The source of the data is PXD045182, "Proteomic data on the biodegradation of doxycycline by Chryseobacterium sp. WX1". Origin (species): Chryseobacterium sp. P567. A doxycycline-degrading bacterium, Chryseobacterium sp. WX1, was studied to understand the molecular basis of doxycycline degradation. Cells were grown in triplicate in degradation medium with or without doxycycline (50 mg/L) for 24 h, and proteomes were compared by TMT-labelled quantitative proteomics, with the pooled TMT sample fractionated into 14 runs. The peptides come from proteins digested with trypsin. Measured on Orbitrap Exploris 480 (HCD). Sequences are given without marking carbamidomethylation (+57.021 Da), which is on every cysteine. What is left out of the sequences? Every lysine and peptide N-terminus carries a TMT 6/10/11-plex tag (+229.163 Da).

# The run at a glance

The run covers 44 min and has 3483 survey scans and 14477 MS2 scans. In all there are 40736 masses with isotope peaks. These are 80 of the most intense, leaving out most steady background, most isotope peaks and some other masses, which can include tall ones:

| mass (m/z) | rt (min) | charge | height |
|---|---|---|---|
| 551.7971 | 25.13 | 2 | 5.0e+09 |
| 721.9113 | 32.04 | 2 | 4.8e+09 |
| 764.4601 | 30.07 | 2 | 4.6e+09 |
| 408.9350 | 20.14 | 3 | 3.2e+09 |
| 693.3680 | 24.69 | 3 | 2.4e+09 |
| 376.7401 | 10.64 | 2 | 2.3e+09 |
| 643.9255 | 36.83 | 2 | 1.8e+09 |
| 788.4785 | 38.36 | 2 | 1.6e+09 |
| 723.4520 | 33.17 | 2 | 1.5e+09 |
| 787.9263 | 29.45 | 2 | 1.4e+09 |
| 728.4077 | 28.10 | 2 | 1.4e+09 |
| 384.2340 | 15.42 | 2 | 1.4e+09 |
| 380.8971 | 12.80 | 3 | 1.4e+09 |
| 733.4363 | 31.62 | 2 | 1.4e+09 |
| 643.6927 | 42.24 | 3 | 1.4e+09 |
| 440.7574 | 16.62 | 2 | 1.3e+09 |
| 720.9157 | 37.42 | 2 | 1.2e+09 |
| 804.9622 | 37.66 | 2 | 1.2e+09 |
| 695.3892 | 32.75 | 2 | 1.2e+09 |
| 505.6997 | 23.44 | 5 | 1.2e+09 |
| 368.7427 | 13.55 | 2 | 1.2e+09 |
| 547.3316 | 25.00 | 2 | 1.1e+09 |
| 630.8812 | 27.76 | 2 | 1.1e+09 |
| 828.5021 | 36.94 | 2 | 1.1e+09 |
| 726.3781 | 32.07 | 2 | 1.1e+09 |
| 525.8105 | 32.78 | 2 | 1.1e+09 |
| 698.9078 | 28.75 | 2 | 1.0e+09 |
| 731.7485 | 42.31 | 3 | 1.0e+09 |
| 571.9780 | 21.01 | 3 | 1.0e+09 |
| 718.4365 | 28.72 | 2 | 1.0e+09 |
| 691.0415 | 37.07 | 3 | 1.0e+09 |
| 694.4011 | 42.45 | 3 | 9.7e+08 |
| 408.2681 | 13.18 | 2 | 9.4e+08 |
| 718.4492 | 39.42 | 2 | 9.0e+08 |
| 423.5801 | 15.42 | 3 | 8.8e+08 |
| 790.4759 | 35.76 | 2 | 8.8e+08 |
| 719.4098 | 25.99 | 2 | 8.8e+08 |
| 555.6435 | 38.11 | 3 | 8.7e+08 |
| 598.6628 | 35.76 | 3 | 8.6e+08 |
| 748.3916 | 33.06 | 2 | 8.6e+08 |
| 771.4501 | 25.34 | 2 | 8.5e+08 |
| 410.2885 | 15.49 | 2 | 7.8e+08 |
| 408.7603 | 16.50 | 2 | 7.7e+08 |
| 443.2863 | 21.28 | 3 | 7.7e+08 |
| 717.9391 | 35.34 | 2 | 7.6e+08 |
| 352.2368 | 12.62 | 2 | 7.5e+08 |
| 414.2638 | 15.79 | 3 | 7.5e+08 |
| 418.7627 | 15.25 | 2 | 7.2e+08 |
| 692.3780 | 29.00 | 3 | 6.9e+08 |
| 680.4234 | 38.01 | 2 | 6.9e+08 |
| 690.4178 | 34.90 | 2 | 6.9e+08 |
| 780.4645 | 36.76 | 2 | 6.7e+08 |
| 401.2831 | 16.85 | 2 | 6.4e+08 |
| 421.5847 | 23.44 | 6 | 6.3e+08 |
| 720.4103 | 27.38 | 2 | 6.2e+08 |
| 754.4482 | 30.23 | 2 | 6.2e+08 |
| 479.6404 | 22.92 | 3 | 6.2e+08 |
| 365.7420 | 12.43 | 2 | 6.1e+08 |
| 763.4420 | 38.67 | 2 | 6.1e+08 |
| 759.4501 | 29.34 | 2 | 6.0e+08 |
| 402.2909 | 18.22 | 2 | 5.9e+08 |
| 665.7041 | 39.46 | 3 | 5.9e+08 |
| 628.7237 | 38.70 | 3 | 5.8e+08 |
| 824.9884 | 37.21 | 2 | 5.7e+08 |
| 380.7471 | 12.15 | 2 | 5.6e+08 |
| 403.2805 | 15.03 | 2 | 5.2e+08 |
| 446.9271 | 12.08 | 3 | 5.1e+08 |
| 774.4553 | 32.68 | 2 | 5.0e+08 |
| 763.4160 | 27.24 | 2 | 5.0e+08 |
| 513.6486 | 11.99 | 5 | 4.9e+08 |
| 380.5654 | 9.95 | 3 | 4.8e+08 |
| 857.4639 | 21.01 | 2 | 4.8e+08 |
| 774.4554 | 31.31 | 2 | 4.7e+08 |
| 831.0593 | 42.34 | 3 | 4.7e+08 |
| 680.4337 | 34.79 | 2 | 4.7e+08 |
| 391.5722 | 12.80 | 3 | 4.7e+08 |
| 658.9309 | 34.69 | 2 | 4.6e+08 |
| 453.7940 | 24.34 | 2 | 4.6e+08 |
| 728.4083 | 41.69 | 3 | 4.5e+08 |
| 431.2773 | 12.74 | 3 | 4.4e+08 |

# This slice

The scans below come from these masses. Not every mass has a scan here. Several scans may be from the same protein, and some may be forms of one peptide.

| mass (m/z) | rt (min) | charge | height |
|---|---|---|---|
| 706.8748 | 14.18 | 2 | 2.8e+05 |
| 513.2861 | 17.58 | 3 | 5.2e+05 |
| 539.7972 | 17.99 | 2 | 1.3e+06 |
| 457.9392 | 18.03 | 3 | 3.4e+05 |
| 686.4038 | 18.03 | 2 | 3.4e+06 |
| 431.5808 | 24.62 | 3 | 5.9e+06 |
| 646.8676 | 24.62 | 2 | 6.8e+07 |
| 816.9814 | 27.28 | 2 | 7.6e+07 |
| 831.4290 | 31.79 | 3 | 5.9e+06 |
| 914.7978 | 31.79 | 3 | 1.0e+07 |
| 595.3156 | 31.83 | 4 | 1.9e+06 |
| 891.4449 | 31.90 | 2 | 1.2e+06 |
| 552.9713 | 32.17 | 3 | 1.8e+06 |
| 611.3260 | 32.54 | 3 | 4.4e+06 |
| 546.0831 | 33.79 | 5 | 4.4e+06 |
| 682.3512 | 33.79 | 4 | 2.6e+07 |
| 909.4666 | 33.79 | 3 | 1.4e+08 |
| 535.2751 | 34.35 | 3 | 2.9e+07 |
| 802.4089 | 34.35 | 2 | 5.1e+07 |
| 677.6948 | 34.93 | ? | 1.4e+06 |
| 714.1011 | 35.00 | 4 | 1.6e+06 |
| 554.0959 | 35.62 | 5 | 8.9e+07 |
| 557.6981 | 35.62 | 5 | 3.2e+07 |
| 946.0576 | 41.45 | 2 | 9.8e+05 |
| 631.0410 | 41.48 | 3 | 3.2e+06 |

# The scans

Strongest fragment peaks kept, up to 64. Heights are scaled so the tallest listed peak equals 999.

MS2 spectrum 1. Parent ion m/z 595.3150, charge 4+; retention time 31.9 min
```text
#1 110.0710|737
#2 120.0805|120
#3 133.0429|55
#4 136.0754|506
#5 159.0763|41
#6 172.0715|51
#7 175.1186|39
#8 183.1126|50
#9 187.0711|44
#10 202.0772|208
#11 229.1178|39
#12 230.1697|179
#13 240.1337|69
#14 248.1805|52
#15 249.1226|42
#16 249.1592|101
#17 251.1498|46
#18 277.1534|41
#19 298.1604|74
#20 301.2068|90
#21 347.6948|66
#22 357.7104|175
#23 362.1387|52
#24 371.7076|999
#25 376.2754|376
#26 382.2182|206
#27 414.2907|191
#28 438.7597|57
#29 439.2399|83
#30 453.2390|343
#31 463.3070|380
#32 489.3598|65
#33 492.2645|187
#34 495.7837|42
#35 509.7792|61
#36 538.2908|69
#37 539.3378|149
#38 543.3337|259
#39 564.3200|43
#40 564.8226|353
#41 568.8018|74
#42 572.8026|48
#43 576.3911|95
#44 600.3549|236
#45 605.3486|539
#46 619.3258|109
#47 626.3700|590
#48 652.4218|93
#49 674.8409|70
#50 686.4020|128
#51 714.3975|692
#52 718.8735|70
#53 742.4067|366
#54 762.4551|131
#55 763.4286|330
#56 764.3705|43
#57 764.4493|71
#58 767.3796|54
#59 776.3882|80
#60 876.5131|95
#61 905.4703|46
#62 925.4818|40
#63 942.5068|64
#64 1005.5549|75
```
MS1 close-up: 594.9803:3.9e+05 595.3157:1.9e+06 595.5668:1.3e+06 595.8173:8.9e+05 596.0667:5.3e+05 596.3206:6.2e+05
Interpreted peaks: 376.2754 y1 +K, 463.3070 y2 +S, 626.3700 y3 +Y, 763.4286 y4 +H, 382.2182 y4^2+, 876.5131 y5 +I, 438.7597 y5^2+, 1005.5549 y6 +E, 568.8018 y7^2+ +M, 619.3258 y8^2+ +T, 718.8735 y10^2+ +AQ, 776.3882 y11^2+ +D, 301.2068 b1 +A, 414.2907 b2 +L, 543.3337 b3 +E, 600.3549 b4 +G, 714.3975 b5 +N, 942.5068 b7 +ID, 674.8409 y9-NH3^2+, 767.3796 y11-H2O^2+, 925.4818 b7-NH3, 686.4020 a5, 159.0763 EG-CO internal, 172.0715 GN internal, 187.0711 EG internal, 229.1178 ID internal, 251.1498 IH internal, 362.1387 TME internal, 110.0710 immonium H, 136.0754 immonium Y, 230.1697 intact tag
Potential peptides:
1) ALEGNIDAQTMEIHYSK: firm

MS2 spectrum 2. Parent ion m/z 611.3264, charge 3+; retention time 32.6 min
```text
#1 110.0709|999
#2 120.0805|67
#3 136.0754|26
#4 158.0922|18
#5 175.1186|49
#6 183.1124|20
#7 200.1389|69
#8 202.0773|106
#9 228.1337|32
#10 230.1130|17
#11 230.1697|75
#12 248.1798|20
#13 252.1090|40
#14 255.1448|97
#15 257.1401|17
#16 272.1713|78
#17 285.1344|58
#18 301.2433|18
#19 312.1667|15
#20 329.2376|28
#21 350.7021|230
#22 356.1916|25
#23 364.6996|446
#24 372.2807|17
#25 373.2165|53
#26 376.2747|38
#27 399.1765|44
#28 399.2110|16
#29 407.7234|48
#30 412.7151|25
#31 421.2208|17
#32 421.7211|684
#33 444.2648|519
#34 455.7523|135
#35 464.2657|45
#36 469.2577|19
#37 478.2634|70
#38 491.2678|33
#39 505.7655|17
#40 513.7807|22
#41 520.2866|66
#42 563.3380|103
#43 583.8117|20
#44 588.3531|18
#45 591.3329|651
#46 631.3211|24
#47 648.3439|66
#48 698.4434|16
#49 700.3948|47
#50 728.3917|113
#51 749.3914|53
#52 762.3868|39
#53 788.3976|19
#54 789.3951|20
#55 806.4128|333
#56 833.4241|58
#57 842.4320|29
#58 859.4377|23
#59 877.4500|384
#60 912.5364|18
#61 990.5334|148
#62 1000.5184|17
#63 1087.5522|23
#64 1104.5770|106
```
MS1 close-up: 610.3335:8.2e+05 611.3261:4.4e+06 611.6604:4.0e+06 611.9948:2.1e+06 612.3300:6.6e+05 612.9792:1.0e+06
Interpreted peaks: 175.1186 y1 +R, 272.1713 y2 +P, 373.2165 y3 +T, 520.2866 y4 +F, 648.3439 y5 +Q, 749.3914 y6 +T, 806.4128 y7 +G, 877.4500 y8 +A, 990.5334 y9 +L, 1104.5770 y10 +N, 329.2376 b1 +V, 444.2648 b2 +D, 591.3329 b3 +F, 728.3917 b4 +H, 364.6996 b4^2+, 842.4320 b5 +N, 421.7211 b5^2+, 478.2634 b6^2+ +L, 513.7807 b7^2+ +A, 158.0922 y1-NH3, 255.1448 y2-NH3, 356.1916 y3-NH3, 631.3211 y5-NH3, 788.3976 y7-H2O, 859.4377 y8-H2O, 1087.5522 y10-NH3, 412.7151 b5-H2O^2+, 469.2577 b6-H2O^2+, 583.8117 b9-H2O^2+, 301.2433 a1, 563.3380 a3, 700.3948 a4, 200.1389 NL-CO internal, 228.1337 NL internal, 230.1130 TQ internal, 252.1090 HN internal, 257.1401 FH-CO internal, 285.1344 FH internal, 399.1765 FHN internal, 110.0709 immonium H, 120.0805 immonium F, 230.1697 intact tag
Potential peptides:
1) VDFHNLAGTQFTPR: firm

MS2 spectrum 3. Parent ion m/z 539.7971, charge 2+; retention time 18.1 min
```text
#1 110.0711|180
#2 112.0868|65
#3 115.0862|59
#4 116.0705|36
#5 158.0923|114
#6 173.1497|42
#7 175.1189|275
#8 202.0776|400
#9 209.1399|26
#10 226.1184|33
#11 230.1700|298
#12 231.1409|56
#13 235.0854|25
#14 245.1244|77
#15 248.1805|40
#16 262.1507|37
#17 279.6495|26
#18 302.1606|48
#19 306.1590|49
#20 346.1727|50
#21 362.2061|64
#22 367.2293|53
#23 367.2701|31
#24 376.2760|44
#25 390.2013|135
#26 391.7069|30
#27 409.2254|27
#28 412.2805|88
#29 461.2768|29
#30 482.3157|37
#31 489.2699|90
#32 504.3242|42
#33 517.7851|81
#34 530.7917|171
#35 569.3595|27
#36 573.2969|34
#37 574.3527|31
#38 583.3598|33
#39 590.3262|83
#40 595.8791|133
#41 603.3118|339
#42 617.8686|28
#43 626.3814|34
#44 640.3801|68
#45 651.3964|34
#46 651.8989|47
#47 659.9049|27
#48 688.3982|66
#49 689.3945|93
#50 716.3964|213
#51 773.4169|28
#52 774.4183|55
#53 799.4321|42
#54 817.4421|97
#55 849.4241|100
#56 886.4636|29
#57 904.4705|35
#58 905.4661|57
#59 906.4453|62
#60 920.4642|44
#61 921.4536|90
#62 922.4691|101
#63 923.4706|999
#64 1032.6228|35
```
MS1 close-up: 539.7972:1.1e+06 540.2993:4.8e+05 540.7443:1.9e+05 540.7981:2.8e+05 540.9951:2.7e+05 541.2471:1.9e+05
Interpreted peaks: 175.1189 y1 +R, 262.1507 y2 +S, 590.3262 y5 +NLT, 689.3945 y6 +V, 390.2013 b1 +C, 489.2699 b2 +V, 603.3118 b3 +N, 716.3964 b4 +L, 817.4421 b5 +T, 904.4705 b6 +S, 158.0923 y1-NH3, 245.1244 y2-NH3, 346.1727 y3-NH3, 573.2969 y5-NH3, 799.4321 b5-H2O, 886.4636 b6-H2O, 362.2061 a1, 461.2768 a2, 688.3982 a4, 530.7917 p-H2O^2+, 112.0868 immonium R-NH3, 230.1700 intact tag
Potential peptides:
1) CVNLTSR: firm

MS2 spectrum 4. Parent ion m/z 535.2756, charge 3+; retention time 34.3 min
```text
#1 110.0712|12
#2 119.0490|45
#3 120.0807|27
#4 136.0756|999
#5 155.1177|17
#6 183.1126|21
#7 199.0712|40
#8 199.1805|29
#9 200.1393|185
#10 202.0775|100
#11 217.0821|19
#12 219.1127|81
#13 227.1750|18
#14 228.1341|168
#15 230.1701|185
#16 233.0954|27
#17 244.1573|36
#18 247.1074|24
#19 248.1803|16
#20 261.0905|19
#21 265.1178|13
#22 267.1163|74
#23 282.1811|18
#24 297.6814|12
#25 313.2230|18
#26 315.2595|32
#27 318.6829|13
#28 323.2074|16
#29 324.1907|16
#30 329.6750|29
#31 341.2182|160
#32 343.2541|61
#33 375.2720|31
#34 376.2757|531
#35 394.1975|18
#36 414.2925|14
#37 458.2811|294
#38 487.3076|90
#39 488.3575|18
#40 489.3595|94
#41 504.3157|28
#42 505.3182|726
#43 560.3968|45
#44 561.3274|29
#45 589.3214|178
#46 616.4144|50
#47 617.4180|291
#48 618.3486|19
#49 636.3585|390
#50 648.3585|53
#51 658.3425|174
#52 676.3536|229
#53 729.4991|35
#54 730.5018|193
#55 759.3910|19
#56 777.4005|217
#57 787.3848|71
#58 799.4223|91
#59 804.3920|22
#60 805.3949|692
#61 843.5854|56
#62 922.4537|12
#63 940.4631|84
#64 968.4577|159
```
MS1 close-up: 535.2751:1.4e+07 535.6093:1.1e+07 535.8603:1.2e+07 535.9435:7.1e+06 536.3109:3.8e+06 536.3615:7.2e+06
Interpreted peaks: 376.2757 y1 +K, 505.3182 y2 +E, 636.3585 y3 +M, 318.6829 y3^2+, 799.4223 y4 +Y, 343.2541 b1 +I, 458.2811 b2 +D, 589.3214 b3 +M, 676.3536 b4 +S, 805.3949 b5 +E, 968.4577 b6 +Y, 487.3076 y2-H2O, 244.1573 y2-H2O^2+, 618.3486 y3-H2O, 658.3425 b4-H2O, 787.3848 b5-H2O, 315.2595 a1, 561.3274 a3, 648.3585 a4, 777.4005 a5, 940.4631 a6, 199.0712 SE-H2O internal, 217.0821 SE internal, 233.0954 ME-CO internal, 261.0905 ME internal, 136.0756 immonium Y, 230.1701 intact tag
Potential peptides:
1) IDMSEYMEK: firm

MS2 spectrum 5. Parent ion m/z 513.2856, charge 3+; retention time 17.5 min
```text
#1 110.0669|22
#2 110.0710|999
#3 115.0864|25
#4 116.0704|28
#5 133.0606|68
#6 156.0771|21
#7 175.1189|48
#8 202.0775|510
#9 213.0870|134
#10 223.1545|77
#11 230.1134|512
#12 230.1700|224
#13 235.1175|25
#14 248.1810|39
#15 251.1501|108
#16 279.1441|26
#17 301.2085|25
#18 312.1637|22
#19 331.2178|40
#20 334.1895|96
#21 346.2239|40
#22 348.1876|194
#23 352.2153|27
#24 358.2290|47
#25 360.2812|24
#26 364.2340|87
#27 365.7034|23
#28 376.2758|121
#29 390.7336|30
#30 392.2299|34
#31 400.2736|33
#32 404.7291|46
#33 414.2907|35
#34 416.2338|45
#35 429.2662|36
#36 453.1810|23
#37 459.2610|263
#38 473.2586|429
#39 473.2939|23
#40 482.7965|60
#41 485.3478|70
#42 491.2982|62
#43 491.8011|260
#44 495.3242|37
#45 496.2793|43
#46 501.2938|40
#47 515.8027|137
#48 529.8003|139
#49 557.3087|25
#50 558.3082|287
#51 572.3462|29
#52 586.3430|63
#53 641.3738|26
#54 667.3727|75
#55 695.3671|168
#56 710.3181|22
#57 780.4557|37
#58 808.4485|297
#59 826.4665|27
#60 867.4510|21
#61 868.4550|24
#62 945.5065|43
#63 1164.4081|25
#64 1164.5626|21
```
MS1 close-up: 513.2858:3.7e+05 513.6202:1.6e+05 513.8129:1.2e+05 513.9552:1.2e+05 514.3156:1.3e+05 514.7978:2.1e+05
Interpreted peaks: 133.0606 y1 +N, 230.1134 y2 +P, 365.7034 y6^2+, 358.2290 b1 +Q, 429.2662 b2 +A, 558.3082 b3 +E, 695.3671 b4 +H, 348.1876 b4^2+, 808.4485 b5 +L, 404.7291 b5^2+, 945.5065 b6 +H, 473.2586 b6^2+, 529.8003 b7^2+ +I, 586.3430 b8^2+ +L, 213.0870 y2-NH3, 667.3727 a4, 780.4557 a5, 223.1545 HL-CO internal, 235.1175 HP internal, 251.1501 HL internal, 364.2340 LHI internal, 501.2938 HLHI internal, 110.0710 immonium H, 230.1700 intact tag
Potential peptides:
1) QAEHLHILHPN: firm

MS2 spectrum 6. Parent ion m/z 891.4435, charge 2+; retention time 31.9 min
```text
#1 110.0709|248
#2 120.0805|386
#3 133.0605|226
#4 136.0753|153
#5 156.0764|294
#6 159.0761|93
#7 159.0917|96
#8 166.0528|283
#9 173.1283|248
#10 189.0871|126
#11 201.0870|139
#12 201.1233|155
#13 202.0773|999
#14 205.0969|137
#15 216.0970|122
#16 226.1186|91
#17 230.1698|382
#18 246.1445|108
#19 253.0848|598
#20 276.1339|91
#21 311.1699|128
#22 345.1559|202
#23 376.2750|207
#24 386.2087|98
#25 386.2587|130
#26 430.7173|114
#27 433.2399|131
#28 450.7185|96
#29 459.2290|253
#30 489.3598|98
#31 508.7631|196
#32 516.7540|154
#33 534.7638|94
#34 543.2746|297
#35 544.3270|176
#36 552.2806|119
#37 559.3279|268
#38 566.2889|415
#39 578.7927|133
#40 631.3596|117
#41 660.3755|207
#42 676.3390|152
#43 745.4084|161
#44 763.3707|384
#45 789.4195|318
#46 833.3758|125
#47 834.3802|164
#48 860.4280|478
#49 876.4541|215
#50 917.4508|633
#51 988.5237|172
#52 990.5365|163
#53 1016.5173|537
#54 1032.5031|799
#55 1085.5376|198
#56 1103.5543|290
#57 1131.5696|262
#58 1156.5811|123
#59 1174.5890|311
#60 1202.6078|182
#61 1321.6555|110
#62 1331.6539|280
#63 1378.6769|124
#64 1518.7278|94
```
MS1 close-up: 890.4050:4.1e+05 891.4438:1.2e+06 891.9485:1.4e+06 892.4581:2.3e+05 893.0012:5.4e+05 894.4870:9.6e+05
Interpreted peaks: 166.0528 y1 +M(ox), 253.0848 y2 +S, 559.3279 b3 +ETV, 660.3755 b4 +T, 789.4195 b5 +E, 1032.5031 b7 +EN, 1131.5696 b8 +V, 1202.6078 b9 +A, 1331.6539 b10 +E, 189.0871 y2-CH4SO, 230.1698 intact tag
Potential peptides:
1) ETVTEENVAEVVSM(ox): good

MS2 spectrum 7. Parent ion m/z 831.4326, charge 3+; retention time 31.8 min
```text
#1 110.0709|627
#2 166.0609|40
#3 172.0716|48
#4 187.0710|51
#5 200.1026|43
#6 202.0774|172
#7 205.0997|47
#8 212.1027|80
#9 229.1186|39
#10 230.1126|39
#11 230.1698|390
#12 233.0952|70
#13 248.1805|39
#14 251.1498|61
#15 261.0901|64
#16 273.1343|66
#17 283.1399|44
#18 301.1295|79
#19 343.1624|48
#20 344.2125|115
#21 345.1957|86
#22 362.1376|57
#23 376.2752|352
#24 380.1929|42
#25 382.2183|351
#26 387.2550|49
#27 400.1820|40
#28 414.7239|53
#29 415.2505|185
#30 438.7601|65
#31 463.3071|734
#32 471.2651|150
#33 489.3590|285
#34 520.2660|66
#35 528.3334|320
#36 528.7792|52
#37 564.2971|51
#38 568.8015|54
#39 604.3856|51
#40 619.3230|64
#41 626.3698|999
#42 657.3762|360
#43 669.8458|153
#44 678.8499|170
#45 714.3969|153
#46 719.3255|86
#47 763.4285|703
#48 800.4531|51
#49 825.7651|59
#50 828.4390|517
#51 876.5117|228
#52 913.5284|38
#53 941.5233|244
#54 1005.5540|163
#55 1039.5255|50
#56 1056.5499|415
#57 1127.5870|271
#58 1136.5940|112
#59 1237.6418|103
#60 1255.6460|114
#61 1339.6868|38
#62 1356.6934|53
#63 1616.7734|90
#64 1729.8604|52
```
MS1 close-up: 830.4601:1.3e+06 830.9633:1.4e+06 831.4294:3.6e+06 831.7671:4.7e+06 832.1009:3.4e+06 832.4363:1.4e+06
Against scan 1, this peptide measures about 114.05 Da heavier. Shared peaks include that scan's y3, y4, y4^2+, y5, y5^2+, y6, y7^2+ and y8^2+. Shifted by that mass: that scan's b1 to 415.2505 (b2 here), b2 to 528.3334 (b3 here), b3 to 657.3762 (b4 here), b4 to 714.3969 (b5 here), b5 to 828.4390 (b6 here).
Interpreted peaks: 376.2752 y1 +K, 463.3071 y2 +S, 626.3698 y3 +Y, 763.4285 y4 +H, 382.2183 y4^2+, 876.5117 y5 +I, 438.7601 y5^2+, 1005.5540 y6 +E, 1136.5940 y7 +M, 568.8015 y7^2+, 1237.6418 y8 +T, 619.3230 y8^2+, 1039.5255 y16^2+, 344.2125 b1 +N, 415.2505 b2 +A, 528.3334 b3 +L, 657.3762 b4 +E, 714.3969 b5 +G, 828.4390 b6 +N, 941.5233 b7 +I, 1056.5499 b8 +D, 1127.5870 b9 +A, 1255.6460 b10 +Q, 1356.6934 b11 +T, 1616.7734 b13 +ME, 1729.8604 b14 +I, 387.2550 a2, 913.5284 a7, 172.0716 GN internal, 187.0710 EG internal, 200.1026 AQ internal, 205.0997 TM-CO internal, 212.1027 QT-H2O internal, 229.1186 ID internal, 230.1126 QT internal, 233.0952 TM internal, 251.1498 IH internal, 261.0901 ME internal, 273.1343 HY-CO internal, 301.1295 HY internal, 343.1624 NID internal, 362.1376 TME internal, 380.1929 EIH internal, 400.1820 GNID internal, 110.0709 immonium H, 230.1698 intact tag
Potential peptides:
1) NALEGNIDAQTMEIHYSK: firm

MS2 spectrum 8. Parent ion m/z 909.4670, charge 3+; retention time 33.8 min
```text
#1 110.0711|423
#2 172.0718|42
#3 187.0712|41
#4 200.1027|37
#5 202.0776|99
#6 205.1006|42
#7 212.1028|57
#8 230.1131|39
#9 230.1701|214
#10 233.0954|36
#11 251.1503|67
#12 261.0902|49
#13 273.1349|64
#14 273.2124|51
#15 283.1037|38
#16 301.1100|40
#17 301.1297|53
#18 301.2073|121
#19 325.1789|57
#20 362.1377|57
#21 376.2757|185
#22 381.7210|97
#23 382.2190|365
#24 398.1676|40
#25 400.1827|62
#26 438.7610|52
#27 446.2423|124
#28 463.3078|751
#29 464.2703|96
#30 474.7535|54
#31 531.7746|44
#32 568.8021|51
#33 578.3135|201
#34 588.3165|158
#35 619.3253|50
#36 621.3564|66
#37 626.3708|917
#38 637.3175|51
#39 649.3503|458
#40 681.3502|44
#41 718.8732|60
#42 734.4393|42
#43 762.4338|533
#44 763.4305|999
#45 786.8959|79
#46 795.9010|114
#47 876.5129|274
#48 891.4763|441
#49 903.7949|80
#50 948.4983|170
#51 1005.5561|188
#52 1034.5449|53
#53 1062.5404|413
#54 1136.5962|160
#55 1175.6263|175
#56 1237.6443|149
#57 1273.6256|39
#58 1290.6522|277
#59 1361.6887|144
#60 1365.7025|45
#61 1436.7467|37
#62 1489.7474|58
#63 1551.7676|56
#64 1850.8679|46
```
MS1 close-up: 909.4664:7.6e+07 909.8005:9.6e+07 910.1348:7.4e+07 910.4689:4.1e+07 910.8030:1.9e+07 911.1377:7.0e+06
Compared with scan 7, this peptide measures about 234.10 Da heavier. Shared peaks include scan 7's y4^2+, y5, y5^2+, y6, y7, y7^2+, y8 and y8^2+. Shifted by that mass: that scan's b1 to 578.3135 (b3 here), b2 to 649.3503 (b4 here), b3 to 762.4338 (b5 here), b4 to 891.4763 (b6 here), b5 to 948.4983 (b7 here).
Interpreted peaks: 376.2757 y1 +K, 463.3078 y2 +S, 626.3708 y3 +Y, 763.4305 y4 +H, 382.2190 y4^2+, 876.5129 y5 +I, 438.7610 y5^2+, 1005.5561 y6 +E, 1136.5962 y7 +M, 568.8021 y7^2+, 1237.6443 y8 +T, 619.3253 y8^2+, 1365.7025 y9 +Q, 1436.7467 y10 +A, 718.8732 y10^2+, 1551.7676 y11 +D, 301.2073 b1 +A, 464.2703 b2 +Y, 578.3135 b3 +N, 649.3503 b4 +A, 762.4338 b5 +L, 891.4763 b6 +E, 948.4983 b7 +G, 1062.5404 b8 +N, 1175.6263 b9 +I, 1290.6522 b10 +D, 1361.6887 b11 +A, 1489.7474 b12 +Q, 1850.8679 b15 +TME, 1273.6256 b10-NH3, 273.2124 a1, 621.3564 a4, 734.4393 a5, 1034.5449 a8, 903.7949 p-NH3^3+, 172.0718 GN internal, 187.0712 EG internal, 200.1027 AQ internal, 205.1006 TM-CO internal, 212.1028 QT-H2O internal, 230.1131 QT internal, 233.0954 TM internal, 251.1503 IH internal, 261.0902 ME internal, 273.1349 HY-CO internal, 301.1297 HY internal, 362.1377 TME internal, 400.1827 GNID internal, 110.0711 immonium H, 230.1701 intact tag
Potential peptides:
1) AYNALEGNIDAQTMEIHYSK: firm

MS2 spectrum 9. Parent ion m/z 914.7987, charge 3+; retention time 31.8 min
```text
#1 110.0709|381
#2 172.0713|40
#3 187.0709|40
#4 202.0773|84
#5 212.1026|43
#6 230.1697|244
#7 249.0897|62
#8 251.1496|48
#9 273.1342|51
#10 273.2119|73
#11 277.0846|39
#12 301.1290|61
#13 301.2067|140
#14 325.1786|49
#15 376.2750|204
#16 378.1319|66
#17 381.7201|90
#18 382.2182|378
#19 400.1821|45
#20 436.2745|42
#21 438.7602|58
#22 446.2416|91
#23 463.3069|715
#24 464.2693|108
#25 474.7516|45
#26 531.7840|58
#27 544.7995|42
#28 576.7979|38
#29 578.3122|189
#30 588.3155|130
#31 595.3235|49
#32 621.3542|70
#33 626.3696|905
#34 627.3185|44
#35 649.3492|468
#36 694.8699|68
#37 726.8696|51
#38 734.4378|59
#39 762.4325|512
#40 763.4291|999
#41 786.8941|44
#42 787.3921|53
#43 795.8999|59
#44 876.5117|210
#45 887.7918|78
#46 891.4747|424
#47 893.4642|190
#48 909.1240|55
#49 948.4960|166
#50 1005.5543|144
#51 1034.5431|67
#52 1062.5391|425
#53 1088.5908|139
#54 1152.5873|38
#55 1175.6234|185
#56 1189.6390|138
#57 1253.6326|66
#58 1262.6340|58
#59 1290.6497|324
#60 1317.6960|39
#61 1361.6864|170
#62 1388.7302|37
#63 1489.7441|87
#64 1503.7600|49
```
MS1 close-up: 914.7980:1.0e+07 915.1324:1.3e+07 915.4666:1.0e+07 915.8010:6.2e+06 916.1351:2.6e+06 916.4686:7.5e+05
Against scan 8, this peptide measures about 16.00 Da heavier. Recurring here: scan 8's y1, y2, y3, y4, y4^2+, y5, y5^2+ and y6. Shifted by that mass, divided by the ion's charge: that scan's y7 to 1152.5873, y7^2+ to 576.7979, y8 to 1253.6326, y8^2+ to 627.3185, y10^2+ to 726.8696.
Interpreted peaks: 376.2750 y1 +K, 463.3069 y2 +S, 626.3696 y3 +Y, 763.4291 y4 +H, 382.2182 y4^2+, 876.5117 y5 +I, 438.7602 y5^2+, 1005.5543 y6 +E, 1152.5873 y7 +M(ox), 576.7979 y7^2+, 1253.6326 y8 +T, 627.3185 y8^2+, 726.8696 y10^2+ +AQ, 301.2067 b1 +A, 464.2693 b2 +Y, 578.3122 b3 +N, 649.3492 b4 +A, 762.4325 b5 +L, 891.4747 b6 +E, 948.4960 b7 +G, 1062.5391 b8 +N, 1175.6234 b9 +I, 1290.6497 b10 +D, 1361.6864 b11 +A, 1489.7441 b12 +Q, 1088.5908 y7-CH4SO, 544.7995 y7-CH4SO^2+, 1189.6390 y8-CH4SO, 595.3235 y8-CH4SO^2+, 1317.6960 y9-CH4SO, 1388.7302 y10-CH4SO, 694.8699 y10-CH4SO^2+, 1503.7600 y11-CH4SO, 273.2119 a1, 436.2745 a2, 621.3542 a4, 734.4378 a5, 1034.5431 a8, 893.4642 p-CH4SO^3+, 909.1240 p-NH3^3+, 172.0713 GN internal, 187.0709 EG internal, 249.0897 TM(ox) internal, 251.1496 IH internal, 273.1342 HY-CO internal, 277.0846 M(ox)E internal, 301.1290 HY internal, 378.1319 TM(ox)E internal, 400.1821 GNID internal, 110.0709 immonium H, 230.1697 intact tag
Potential peptides:
1) AYNALEGNIDAQTM(ox)EIHYSK: firm

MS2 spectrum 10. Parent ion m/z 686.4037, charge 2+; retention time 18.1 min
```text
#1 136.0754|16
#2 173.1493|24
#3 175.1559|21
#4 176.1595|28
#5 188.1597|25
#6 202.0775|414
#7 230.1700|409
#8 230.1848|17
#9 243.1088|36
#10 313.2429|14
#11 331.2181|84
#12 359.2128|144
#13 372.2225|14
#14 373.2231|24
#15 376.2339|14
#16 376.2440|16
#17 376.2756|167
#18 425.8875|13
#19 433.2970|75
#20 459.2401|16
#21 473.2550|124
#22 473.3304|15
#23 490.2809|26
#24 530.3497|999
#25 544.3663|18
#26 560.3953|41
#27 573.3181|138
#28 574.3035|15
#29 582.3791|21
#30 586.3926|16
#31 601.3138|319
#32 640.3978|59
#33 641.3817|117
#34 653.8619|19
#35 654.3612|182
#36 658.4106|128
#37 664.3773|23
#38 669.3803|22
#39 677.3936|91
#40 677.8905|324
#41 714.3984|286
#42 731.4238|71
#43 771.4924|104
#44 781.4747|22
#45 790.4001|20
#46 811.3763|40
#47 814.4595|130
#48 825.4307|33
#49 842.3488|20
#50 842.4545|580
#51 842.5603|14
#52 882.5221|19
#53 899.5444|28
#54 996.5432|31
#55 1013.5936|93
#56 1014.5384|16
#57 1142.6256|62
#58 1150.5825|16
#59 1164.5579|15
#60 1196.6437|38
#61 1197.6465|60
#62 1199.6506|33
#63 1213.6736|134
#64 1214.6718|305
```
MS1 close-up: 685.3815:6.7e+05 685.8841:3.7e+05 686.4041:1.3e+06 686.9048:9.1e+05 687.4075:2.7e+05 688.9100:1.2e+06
Interpreted peaks: 376.2756 y1 +K, 433.2970 y2 +G, 530.3497 y3 +P, 658.4106 y4 +Q, 771.4924 y5 +L, 899.5444 y6 +Q, 1013.5936 y7 +N, 359.2128 b1 +E, 473.2550 b2 +N, 601.3138 b3 +Q, 714.3984 b4 +L, 842.4545 b5 +Q, 640.3978 y4-H2O, 641.3817 y4-NH3, 882.5221 y6-NH3, 825.4307 b5-NH3, 331.2181 a1, 573.3181 a3, 814.4595 a5, 677.3936 p-H2O^2+, 677.8905 p-NH3^2+, 243.1088 NQ internal, 230.1700 intact tag
Potential peptides:
1) ENQLQPGK: firm

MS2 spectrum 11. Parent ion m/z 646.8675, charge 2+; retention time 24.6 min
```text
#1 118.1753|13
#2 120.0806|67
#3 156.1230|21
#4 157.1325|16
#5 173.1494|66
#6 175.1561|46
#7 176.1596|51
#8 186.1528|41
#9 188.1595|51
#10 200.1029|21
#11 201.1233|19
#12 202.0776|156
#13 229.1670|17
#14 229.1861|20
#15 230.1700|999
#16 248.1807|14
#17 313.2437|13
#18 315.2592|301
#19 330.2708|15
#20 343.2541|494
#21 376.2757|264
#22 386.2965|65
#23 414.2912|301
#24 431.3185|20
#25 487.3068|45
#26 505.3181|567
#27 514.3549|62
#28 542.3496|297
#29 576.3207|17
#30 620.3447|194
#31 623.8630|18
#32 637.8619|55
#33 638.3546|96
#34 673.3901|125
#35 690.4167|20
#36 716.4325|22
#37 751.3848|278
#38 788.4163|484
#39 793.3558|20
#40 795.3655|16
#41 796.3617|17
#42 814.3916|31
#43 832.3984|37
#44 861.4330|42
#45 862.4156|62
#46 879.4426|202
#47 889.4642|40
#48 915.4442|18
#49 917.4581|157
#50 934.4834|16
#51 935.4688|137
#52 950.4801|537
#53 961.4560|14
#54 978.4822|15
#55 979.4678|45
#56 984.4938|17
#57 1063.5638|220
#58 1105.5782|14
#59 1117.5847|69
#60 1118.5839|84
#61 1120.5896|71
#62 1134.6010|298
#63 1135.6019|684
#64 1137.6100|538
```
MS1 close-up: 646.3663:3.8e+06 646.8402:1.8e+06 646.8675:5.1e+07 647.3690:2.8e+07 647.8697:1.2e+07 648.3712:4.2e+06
Interpreted peaks: 376.2757 y1 +K, 505.3181 y2 +E, 620.3447 y3 +D, 751.3848 y4 +M, 879.4426 y5 +Q, 950.4801 y6 +A, 343.2541 b1 +L, 414.2912 b2 +A, 542.3496 b3 +Q, 673.3901 b4 +M, 788.4163 b5 +D, 917.4581 b6 +E, 487.3068 y2-H2O, 861.4330 y5-H2O, 862.4156 y5-NH3, 315.2592 a1, 386.2965 a2, 514.3549 a3, 889.4642 a6, 637.8619 p-H2O^2+, 638.3546 p-NH3^2+, 200.1029 AQ internal, 230.1700 intact tag
Potential peptides:
1) LAQMDEK: firm

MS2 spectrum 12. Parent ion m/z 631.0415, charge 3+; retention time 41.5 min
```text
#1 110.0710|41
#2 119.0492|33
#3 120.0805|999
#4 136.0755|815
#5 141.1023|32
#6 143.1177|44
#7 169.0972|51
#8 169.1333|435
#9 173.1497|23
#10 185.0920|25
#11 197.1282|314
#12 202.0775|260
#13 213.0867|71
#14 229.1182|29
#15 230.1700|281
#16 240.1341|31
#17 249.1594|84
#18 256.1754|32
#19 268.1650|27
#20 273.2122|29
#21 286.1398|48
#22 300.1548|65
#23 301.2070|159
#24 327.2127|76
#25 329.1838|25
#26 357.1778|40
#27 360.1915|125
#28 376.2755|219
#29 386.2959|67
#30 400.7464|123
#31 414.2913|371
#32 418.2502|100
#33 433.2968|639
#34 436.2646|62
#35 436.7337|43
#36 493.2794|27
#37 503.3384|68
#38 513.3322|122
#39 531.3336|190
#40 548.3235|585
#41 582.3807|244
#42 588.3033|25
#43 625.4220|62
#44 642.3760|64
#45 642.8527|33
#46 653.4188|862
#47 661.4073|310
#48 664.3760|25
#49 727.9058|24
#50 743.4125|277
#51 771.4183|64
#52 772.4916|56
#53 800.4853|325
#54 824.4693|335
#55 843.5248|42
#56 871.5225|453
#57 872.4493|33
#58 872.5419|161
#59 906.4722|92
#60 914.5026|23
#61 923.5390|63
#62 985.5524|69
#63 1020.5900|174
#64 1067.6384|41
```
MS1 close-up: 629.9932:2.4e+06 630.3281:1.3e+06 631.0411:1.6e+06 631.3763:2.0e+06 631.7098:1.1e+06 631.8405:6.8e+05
Interpreted peaks: 376.2755 y1 +K, 433.2968 y2 +G, 548.3235 y3 +D, 661.4073 y4 +I, 824.4693 y5 +Y, 923.5390 y6 +V, 1020.5900 y7 +P, 493.2794 y12^3+, 301.2070 b1 +A, 414.2913 b2 +I, 582.3807 b4 +PA, 653.4188 b5 +A, 800.4853 b6 +F, 871.5225 b7 +A, 1067.6384 b9 +PV, 273.2122 a1, 386.2959 a2, 625.4220 a5, 772.4916 a6, 843.5248 a7, 141.1023 PA-CO internal, 169.0972 PA internal, 169.1333 PV-CO internal, 197.1282 PV internal, 229.1182 ID internal, 240.1341 PAA internal, 268.1650 APV internal, 286.1398 IDG internal, 360.1915 PVY internal, 588.3033 PVYID internal, 120.0805 immonium F, 136.0755 immonium Y, 230.1700 intact tag
Potential peptides:
1) AIPAAFAPVYIDGK: firm

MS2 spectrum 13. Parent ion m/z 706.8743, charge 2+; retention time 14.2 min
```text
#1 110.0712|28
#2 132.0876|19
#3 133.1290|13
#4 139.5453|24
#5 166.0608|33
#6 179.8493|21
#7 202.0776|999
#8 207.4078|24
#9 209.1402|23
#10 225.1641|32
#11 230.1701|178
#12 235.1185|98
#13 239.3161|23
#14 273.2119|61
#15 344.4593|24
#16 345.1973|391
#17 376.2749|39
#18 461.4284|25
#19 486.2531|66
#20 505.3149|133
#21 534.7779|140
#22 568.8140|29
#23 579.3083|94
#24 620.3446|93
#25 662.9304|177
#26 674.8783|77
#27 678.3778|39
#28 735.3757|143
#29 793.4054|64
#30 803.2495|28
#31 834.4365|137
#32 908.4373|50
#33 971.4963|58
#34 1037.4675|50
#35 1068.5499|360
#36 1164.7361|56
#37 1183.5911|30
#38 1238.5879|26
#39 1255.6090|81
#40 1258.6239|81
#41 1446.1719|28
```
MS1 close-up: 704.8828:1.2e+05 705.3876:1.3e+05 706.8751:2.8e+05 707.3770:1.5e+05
Interpreted peaks: 376.2749 y1 +K, 505.3149 y2 +E, 620.3446 y3 +D, 735.3757 y4 +D, 834.4365 y5 +V, 971.4963 y6 +H, 486.2531 y6^2+, 1068.5499 y7 +P, 534.7779 y7^2+, 345.1973 b1 +D, 579.3083 b3 +PH, 678.3778 b4 +V, 793.4054 b5 +D, 908.4373 b6 +D, 1037.4675 b7 +E, 235.1185 PH internal, 110.0712 immonium H, 230.1701 intact tag
Potential peptides:
1) DPHVDDEK: firm

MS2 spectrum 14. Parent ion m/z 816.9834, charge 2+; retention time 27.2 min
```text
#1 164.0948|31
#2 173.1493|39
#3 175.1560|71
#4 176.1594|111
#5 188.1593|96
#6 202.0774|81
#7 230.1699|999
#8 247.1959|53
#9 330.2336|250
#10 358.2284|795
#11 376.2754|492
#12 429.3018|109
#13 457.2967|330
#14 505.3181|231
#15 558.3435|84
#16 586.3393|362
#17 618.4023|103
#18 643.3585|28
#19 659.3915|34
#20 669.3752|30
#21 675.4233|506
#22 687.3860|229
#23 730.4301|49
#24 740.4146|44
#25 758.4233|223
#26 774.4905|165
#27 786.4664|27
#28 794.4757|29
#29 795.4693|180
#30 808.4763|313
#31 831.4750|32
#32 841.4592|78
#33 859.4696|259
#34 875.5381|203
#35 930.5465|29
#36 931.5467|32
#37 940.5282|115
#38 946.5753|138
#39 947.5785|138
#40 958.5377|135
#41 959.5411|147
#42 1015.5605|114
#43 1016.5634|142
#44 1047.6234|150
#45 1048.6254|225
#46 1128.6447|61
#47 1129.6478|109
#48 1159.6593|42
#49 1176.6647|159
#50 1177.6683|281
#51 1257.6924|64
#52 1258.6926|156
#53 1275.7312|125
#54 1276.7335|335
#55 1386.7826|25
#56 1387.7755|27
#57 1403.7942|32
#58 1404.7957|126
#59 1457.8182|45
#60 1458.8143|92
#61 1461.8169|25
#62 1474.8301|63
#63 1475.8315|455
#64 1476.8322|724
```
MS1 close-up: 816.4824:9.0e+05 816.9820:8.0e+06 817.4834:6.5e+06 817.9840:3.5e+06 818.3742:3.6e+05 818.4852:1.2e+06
Interpreted peaks: 376.2754 y1 +K, 505.3181 y2 +E, 618.4023 y3 +L, 675.4233 y4 +G, 774.4905 y5 +V, 875.5381 y6 +T, 946.5753 y7 +A, 1047.6234 y8 +T, 1176.6647 y9 +E, 1275.7312 y10 +V, 358.2284 b1 +Q, 457.2967 b2 +V, 586.3393 b3 +E, 687.3860 b4 +T, 758.4233 b5 +A, 859.4696 b6 +T, 958.5377 b7 +V, 1015.5605 b8 +G, 1128.6447 b9 +L, 1257.6924 b10 +E, 669.3752 b4-H2O, 740.4146 b5-H2O, 841.4592 b6-H2O, 940.5282 b7-H2O, 330.2336 a1, 429.3018 a2, 558.3435 a3, 659.3915 a4, 730.4301 a5, 831.4750 a6, 930.5465 a7, 230.1699 intact tag, 931.5467 a7 isotope, 947.5785 y7 isotope, 959.5411 b7 isotope, 1016.5634 b8 isotope
Potential peptides:
1) QVETATVGLEK: firm

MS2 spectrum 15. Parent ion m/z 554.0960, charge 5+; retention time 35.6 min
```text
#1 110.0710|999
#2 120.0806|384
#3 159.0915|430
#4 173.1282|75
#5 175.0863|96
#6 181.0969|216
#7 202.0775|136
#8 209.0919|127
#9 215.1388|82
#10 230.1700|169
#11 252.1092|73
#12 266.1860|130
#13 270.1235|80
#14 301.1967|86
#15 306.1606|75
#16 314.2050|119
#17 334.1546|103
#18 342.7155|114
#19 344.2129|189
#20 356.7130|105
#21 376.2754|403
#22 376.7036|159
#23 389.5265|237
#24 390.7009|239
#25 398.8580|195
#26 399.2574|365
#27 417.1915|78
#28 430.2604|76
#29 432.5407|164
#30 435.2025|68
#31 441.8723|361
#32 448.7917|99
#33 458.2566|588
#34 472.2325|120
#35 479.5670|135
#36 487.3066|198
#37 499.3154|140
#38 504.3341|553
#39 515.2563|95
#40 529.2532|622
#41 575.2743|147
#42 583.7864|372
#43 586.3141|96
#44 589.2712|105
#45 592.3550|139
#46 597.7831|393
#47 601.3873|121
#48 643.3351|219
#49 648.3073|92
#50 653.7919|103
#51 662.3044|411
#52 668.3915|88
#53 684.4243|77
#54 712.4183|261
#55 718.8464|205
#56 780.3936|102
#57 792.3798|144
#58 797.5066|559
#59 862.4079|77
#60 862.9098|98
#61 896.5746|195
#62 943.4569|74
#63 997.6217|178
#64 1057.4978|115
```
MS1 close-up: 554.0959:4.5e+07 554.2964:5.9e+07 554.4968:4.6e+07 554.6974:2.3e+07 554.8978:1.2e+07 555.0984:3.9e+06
Interpreted peaks: 376.2754 y1 +K, 504.3341 y2 +Q, 601.3873 y3 +P, 301.1967 y3^2+, 684.4243 y4 +T(-h2o), 342.7155 y4^2+, 797.5066 y5 +L, 399.2574 y5^2+, 896.5746 y6 +V, 448.7917 y6^2+, 997.6217 y7 +T, 499.3154 y7^2+, 592.3550 y8^2+ +W, 344.2129 b1 +N, 458.2566 b2 +N, 586.3141 b4 +AG, 643.3351 b5 +G, 780.3936 b6 +H, 390.7009 b6^2+, 943.4569 b7 +Y, 472.2325 b7^2+, 1057.4978 b8 +N, 529.2532 b8^2+, 597.7831 b9^2+ +H, 398.8580 b9^3+, 662.3044 b10^2+ +E, 441.8723 b10^3+, 718.8464 b11^2+ +L, 479.5670 b11^3+, 792.3798 b12^2+ +F, 487.3066 y2-NH3, 589.2712 b9-NH3^2+, 653.7919 b10-NH3^2+, 430.2604 a2, 181.0969 T(-h2o)P internal, 252.1092 NH internal, 306.1606 FW-CO internal, 314.2050 TVL internal, 334.1546 FW internal, 417.1915 FWT-H2O internal, 435.2025 FWT internal, 110.0710 immonium H, 120.0806 immonium F, 159.0915 immonium W, 230.1700 intact tag
Potential peptides:
1) NNAGGHYNHELFWTVLT(-h2o)PQK: good

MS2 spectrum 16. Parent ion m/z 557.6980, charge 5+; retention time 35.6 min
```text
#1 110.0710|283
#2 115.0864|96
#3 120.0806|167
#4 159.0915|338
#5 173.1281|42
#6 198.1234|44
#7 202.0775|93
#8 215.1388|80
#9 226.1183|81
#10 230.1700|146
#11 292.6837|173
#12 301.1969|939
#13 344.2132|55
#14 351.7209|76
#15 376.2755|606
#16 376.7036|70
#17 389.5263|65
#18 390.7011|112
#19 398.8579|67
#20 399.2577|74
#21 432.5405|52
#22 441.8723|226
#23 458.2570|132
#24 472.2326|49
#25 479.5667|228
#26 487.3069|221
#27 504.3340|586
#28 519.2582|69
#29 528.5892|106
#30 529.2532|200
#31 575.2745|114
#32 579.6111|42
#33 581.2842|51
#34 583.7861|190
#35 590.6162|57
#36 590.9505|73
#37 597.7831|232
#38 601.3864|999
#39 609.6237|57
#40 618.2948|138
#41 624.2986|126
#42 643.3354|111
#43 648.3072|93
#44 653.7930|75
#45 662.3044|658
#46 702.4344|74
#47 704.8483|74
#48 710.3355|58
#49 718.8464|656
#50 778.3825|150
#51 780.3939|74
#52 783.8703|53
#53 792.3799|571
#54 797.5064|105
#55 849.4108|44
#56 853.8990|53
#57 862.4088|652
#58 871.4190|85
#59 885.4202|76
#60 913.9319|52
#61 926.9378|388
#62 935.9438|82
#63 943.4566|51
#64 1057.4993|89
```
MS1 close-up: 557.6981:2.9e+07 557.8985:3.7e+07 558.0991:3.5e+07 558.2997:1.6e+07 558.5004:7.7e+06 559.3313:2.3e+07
Compared with scan 15, this peptide measures about 18.01 Da heavier. Shared peaks include scan 15's b10^3+, b11^2+, b11^3+, b12^2+, y1, y2, y3 and y3^2+. Shifted by that mass, divided by the ion's charge: scan 15's y4 to 702.4344, y4^2+ to 351.7209.
Interpreted peaks: 376.2755 y1 +K, 504.3340 y2 +Q, 601.3864 y3 +P, 301.1969 y3^2+, 702.4344 y4 +T, 351.7209 y4^2+, 344.2132 b1 +N, 458.2570 b2 +N, 643.3354 b5 +AGG, 780.3939 b6 +H, 390.7011 b6^2+, 943.4566 b7 +Y, 472.2326 b7^2+, 1057.4993 b8 +N, 529.2532 b8^2+, 597.7831 b9^2+ +H, 398.8579 b9^3+, 662.3044 b10^2+ +E, 441.8723 b10^3+, 718.8464 b11^2+ +L, 479.5667 b11^3+, 792.3799 b12^2+ +F, 528.5892 b12^3+, 885.4202 b13^2+ +W, 590.6162 b13^3+, 935.9438 b14^2+ +T, 624.2986 b14^3+, 487.3069 y2-NH3, 292.6837 y3-NH3^2+, 797.5064 y5-H2O, 399.2577 y5-H2O^2+, 653.7930 b10-NH3^2+, 710.3355 b11-NH3^2+, 783.8703 b12-NH3^2+, 926.9378 b14-H2O^2+, 198.1234 PQ-CO internal, 215.1388 LT internal, 226.1183 PQ internal, 110.0710 immonium H, 120.0806 immonium F, 159.0915 immonium W, 230.1700 intact tag, 590.9505 b13^3+ isotope
Potential peptides:
1) NNAGGHYNHELFWTVLTPQK: firm

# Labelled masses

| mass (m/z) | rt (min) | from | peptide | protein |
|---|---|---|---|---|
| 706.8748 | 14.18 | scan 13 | DPHVDDEK | Alpha/beta fold hydrolase (A0A411DQ61) |
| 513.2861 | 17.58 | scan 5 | QAEHLHILHPN | Alpha/beta fold hydrolase (A0A411DQ61) |
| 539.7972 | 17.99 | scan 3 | CVNLTSR | ATP-dependent Clp protease ATP-binding subunit (A0A411DS13) |
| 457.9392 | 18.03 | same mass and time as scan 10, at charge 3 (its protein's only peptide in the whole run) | ENQLQPGK | XRE family transcriptional regulator (A0A411DK35) (rests on one peptide) |
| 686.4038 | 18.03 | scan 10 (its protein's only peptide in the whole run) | ENQLQPGK | XRE family transcriptional regulator (A0A411DK35) (rests on one peptide) |
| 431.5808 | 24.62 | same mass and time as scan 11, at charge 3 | LAQMDEK | ATP-dependent Clp protease ATP-binding subunit (A0A411DS13) |
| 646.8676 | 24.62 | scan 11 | LAQMDEK | ATP-dependent Clp protease ATP-binding subunit (A0A411DS13) |
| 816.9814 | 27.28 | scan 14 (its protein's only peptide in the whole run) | QVETATVGLEK | 3-hydroxybutyryl-CoA dehydrogenase (A0A411DSK1) (rests on one peptide) |
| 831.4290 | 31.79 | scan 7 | NALEGNIDAQTMEIHYSK | Superoxide dismutase (A0A411DNS1) |
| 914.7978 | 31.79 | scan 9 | AYNALEGNIDAQTM(ox)EIHYSK | Superoxide dismutase (A0A411DNS1) |
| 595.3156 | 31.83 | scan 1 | ALEGNIDAQTMEIHYSK | Superoxide dismutase (A0A411DNS1) |
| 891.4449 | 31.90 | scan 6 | ETVTEENVAEVVSM(ox) | ATP-dependent Clp protease ATP-binding subunit (A0A411DS13) |
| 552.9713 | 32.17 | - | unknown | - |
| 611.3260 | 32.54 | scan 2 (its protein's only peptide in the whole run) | VDFHNLAGTQFTPR | TonB-dependent receptor (A0A411DRF8) (rests on one peptide) |
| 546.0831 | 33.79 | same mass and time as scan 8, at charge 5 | AYNALEGNIDAQTMEIHYSK | Superoxide dismutase (A0A411DNS1) |
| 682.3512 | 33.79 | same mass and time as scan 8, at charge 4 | AYNALEGNIDAQTMEIHYSK | Superoxide dismutase (A0A411DNS1) |
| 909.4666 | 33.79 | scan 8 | AYNALEGNIDAQTMEIHYSK | Superoxide dismutase (A0A411DNS1) |
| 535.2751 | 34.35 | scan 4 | IDMSEYMEK | ATP-dependent Clp protease ATP-binding subunit (A0A411DS13) |
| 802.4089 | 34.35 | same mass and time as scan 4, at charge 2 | IDMSEYMEK | ATP-dependent Clp protease ATP-binding subunit (A0A411DS13) |
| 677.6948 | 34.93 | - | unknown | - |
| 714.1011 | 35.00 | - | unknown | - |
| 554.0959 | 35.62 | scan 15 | NNAGGHYNHELFWTVLT(-h2o)PQK | Superoxide dismutase (A0A411DNS1) |
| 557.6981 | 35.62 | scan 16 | NNAGGHYNHELFWTVLTPQK | Superoxide dismutase (A0A411DNS1) |
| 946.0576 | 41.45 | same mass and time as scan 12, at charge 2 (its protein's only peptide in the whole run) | AIPAAFAPVYIDGK | Patatin (A0A411DT57) (rests on one peptide) |
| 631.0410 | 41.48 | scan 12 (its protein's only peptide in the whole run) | AIPAAFAPVYIDGK | Patatin (A0A411DT57) (rests on one peptide) |

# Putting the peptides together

- Scans 1, 7, 8, 9, 15 and 16: 4 peptides of Superoxide dismutase (EU348_12600, A0A411DNS1, Chryseobacterium indologenes). These scans cover residues 30-49 and 88-107 of its 224 residues.
- Scans 3, 4, 6 and 11: 4 peptides of ATP-dependent Clp protease ATP-binding subunit (EU348_18980, A0A411DS13, Chryseobacterium indologenes). These scans cover residues 396-402, 491-504, 521-527 and 594-602 of its 844 residues.
- Scans 5 and 13: 2 peptides of Alpha/beta fold hydrolase (EU348_15485, A0A411DQ61, Chryseobacterium indologenes). These scans cover residues 110-117 and 226-236 of its 280 residues.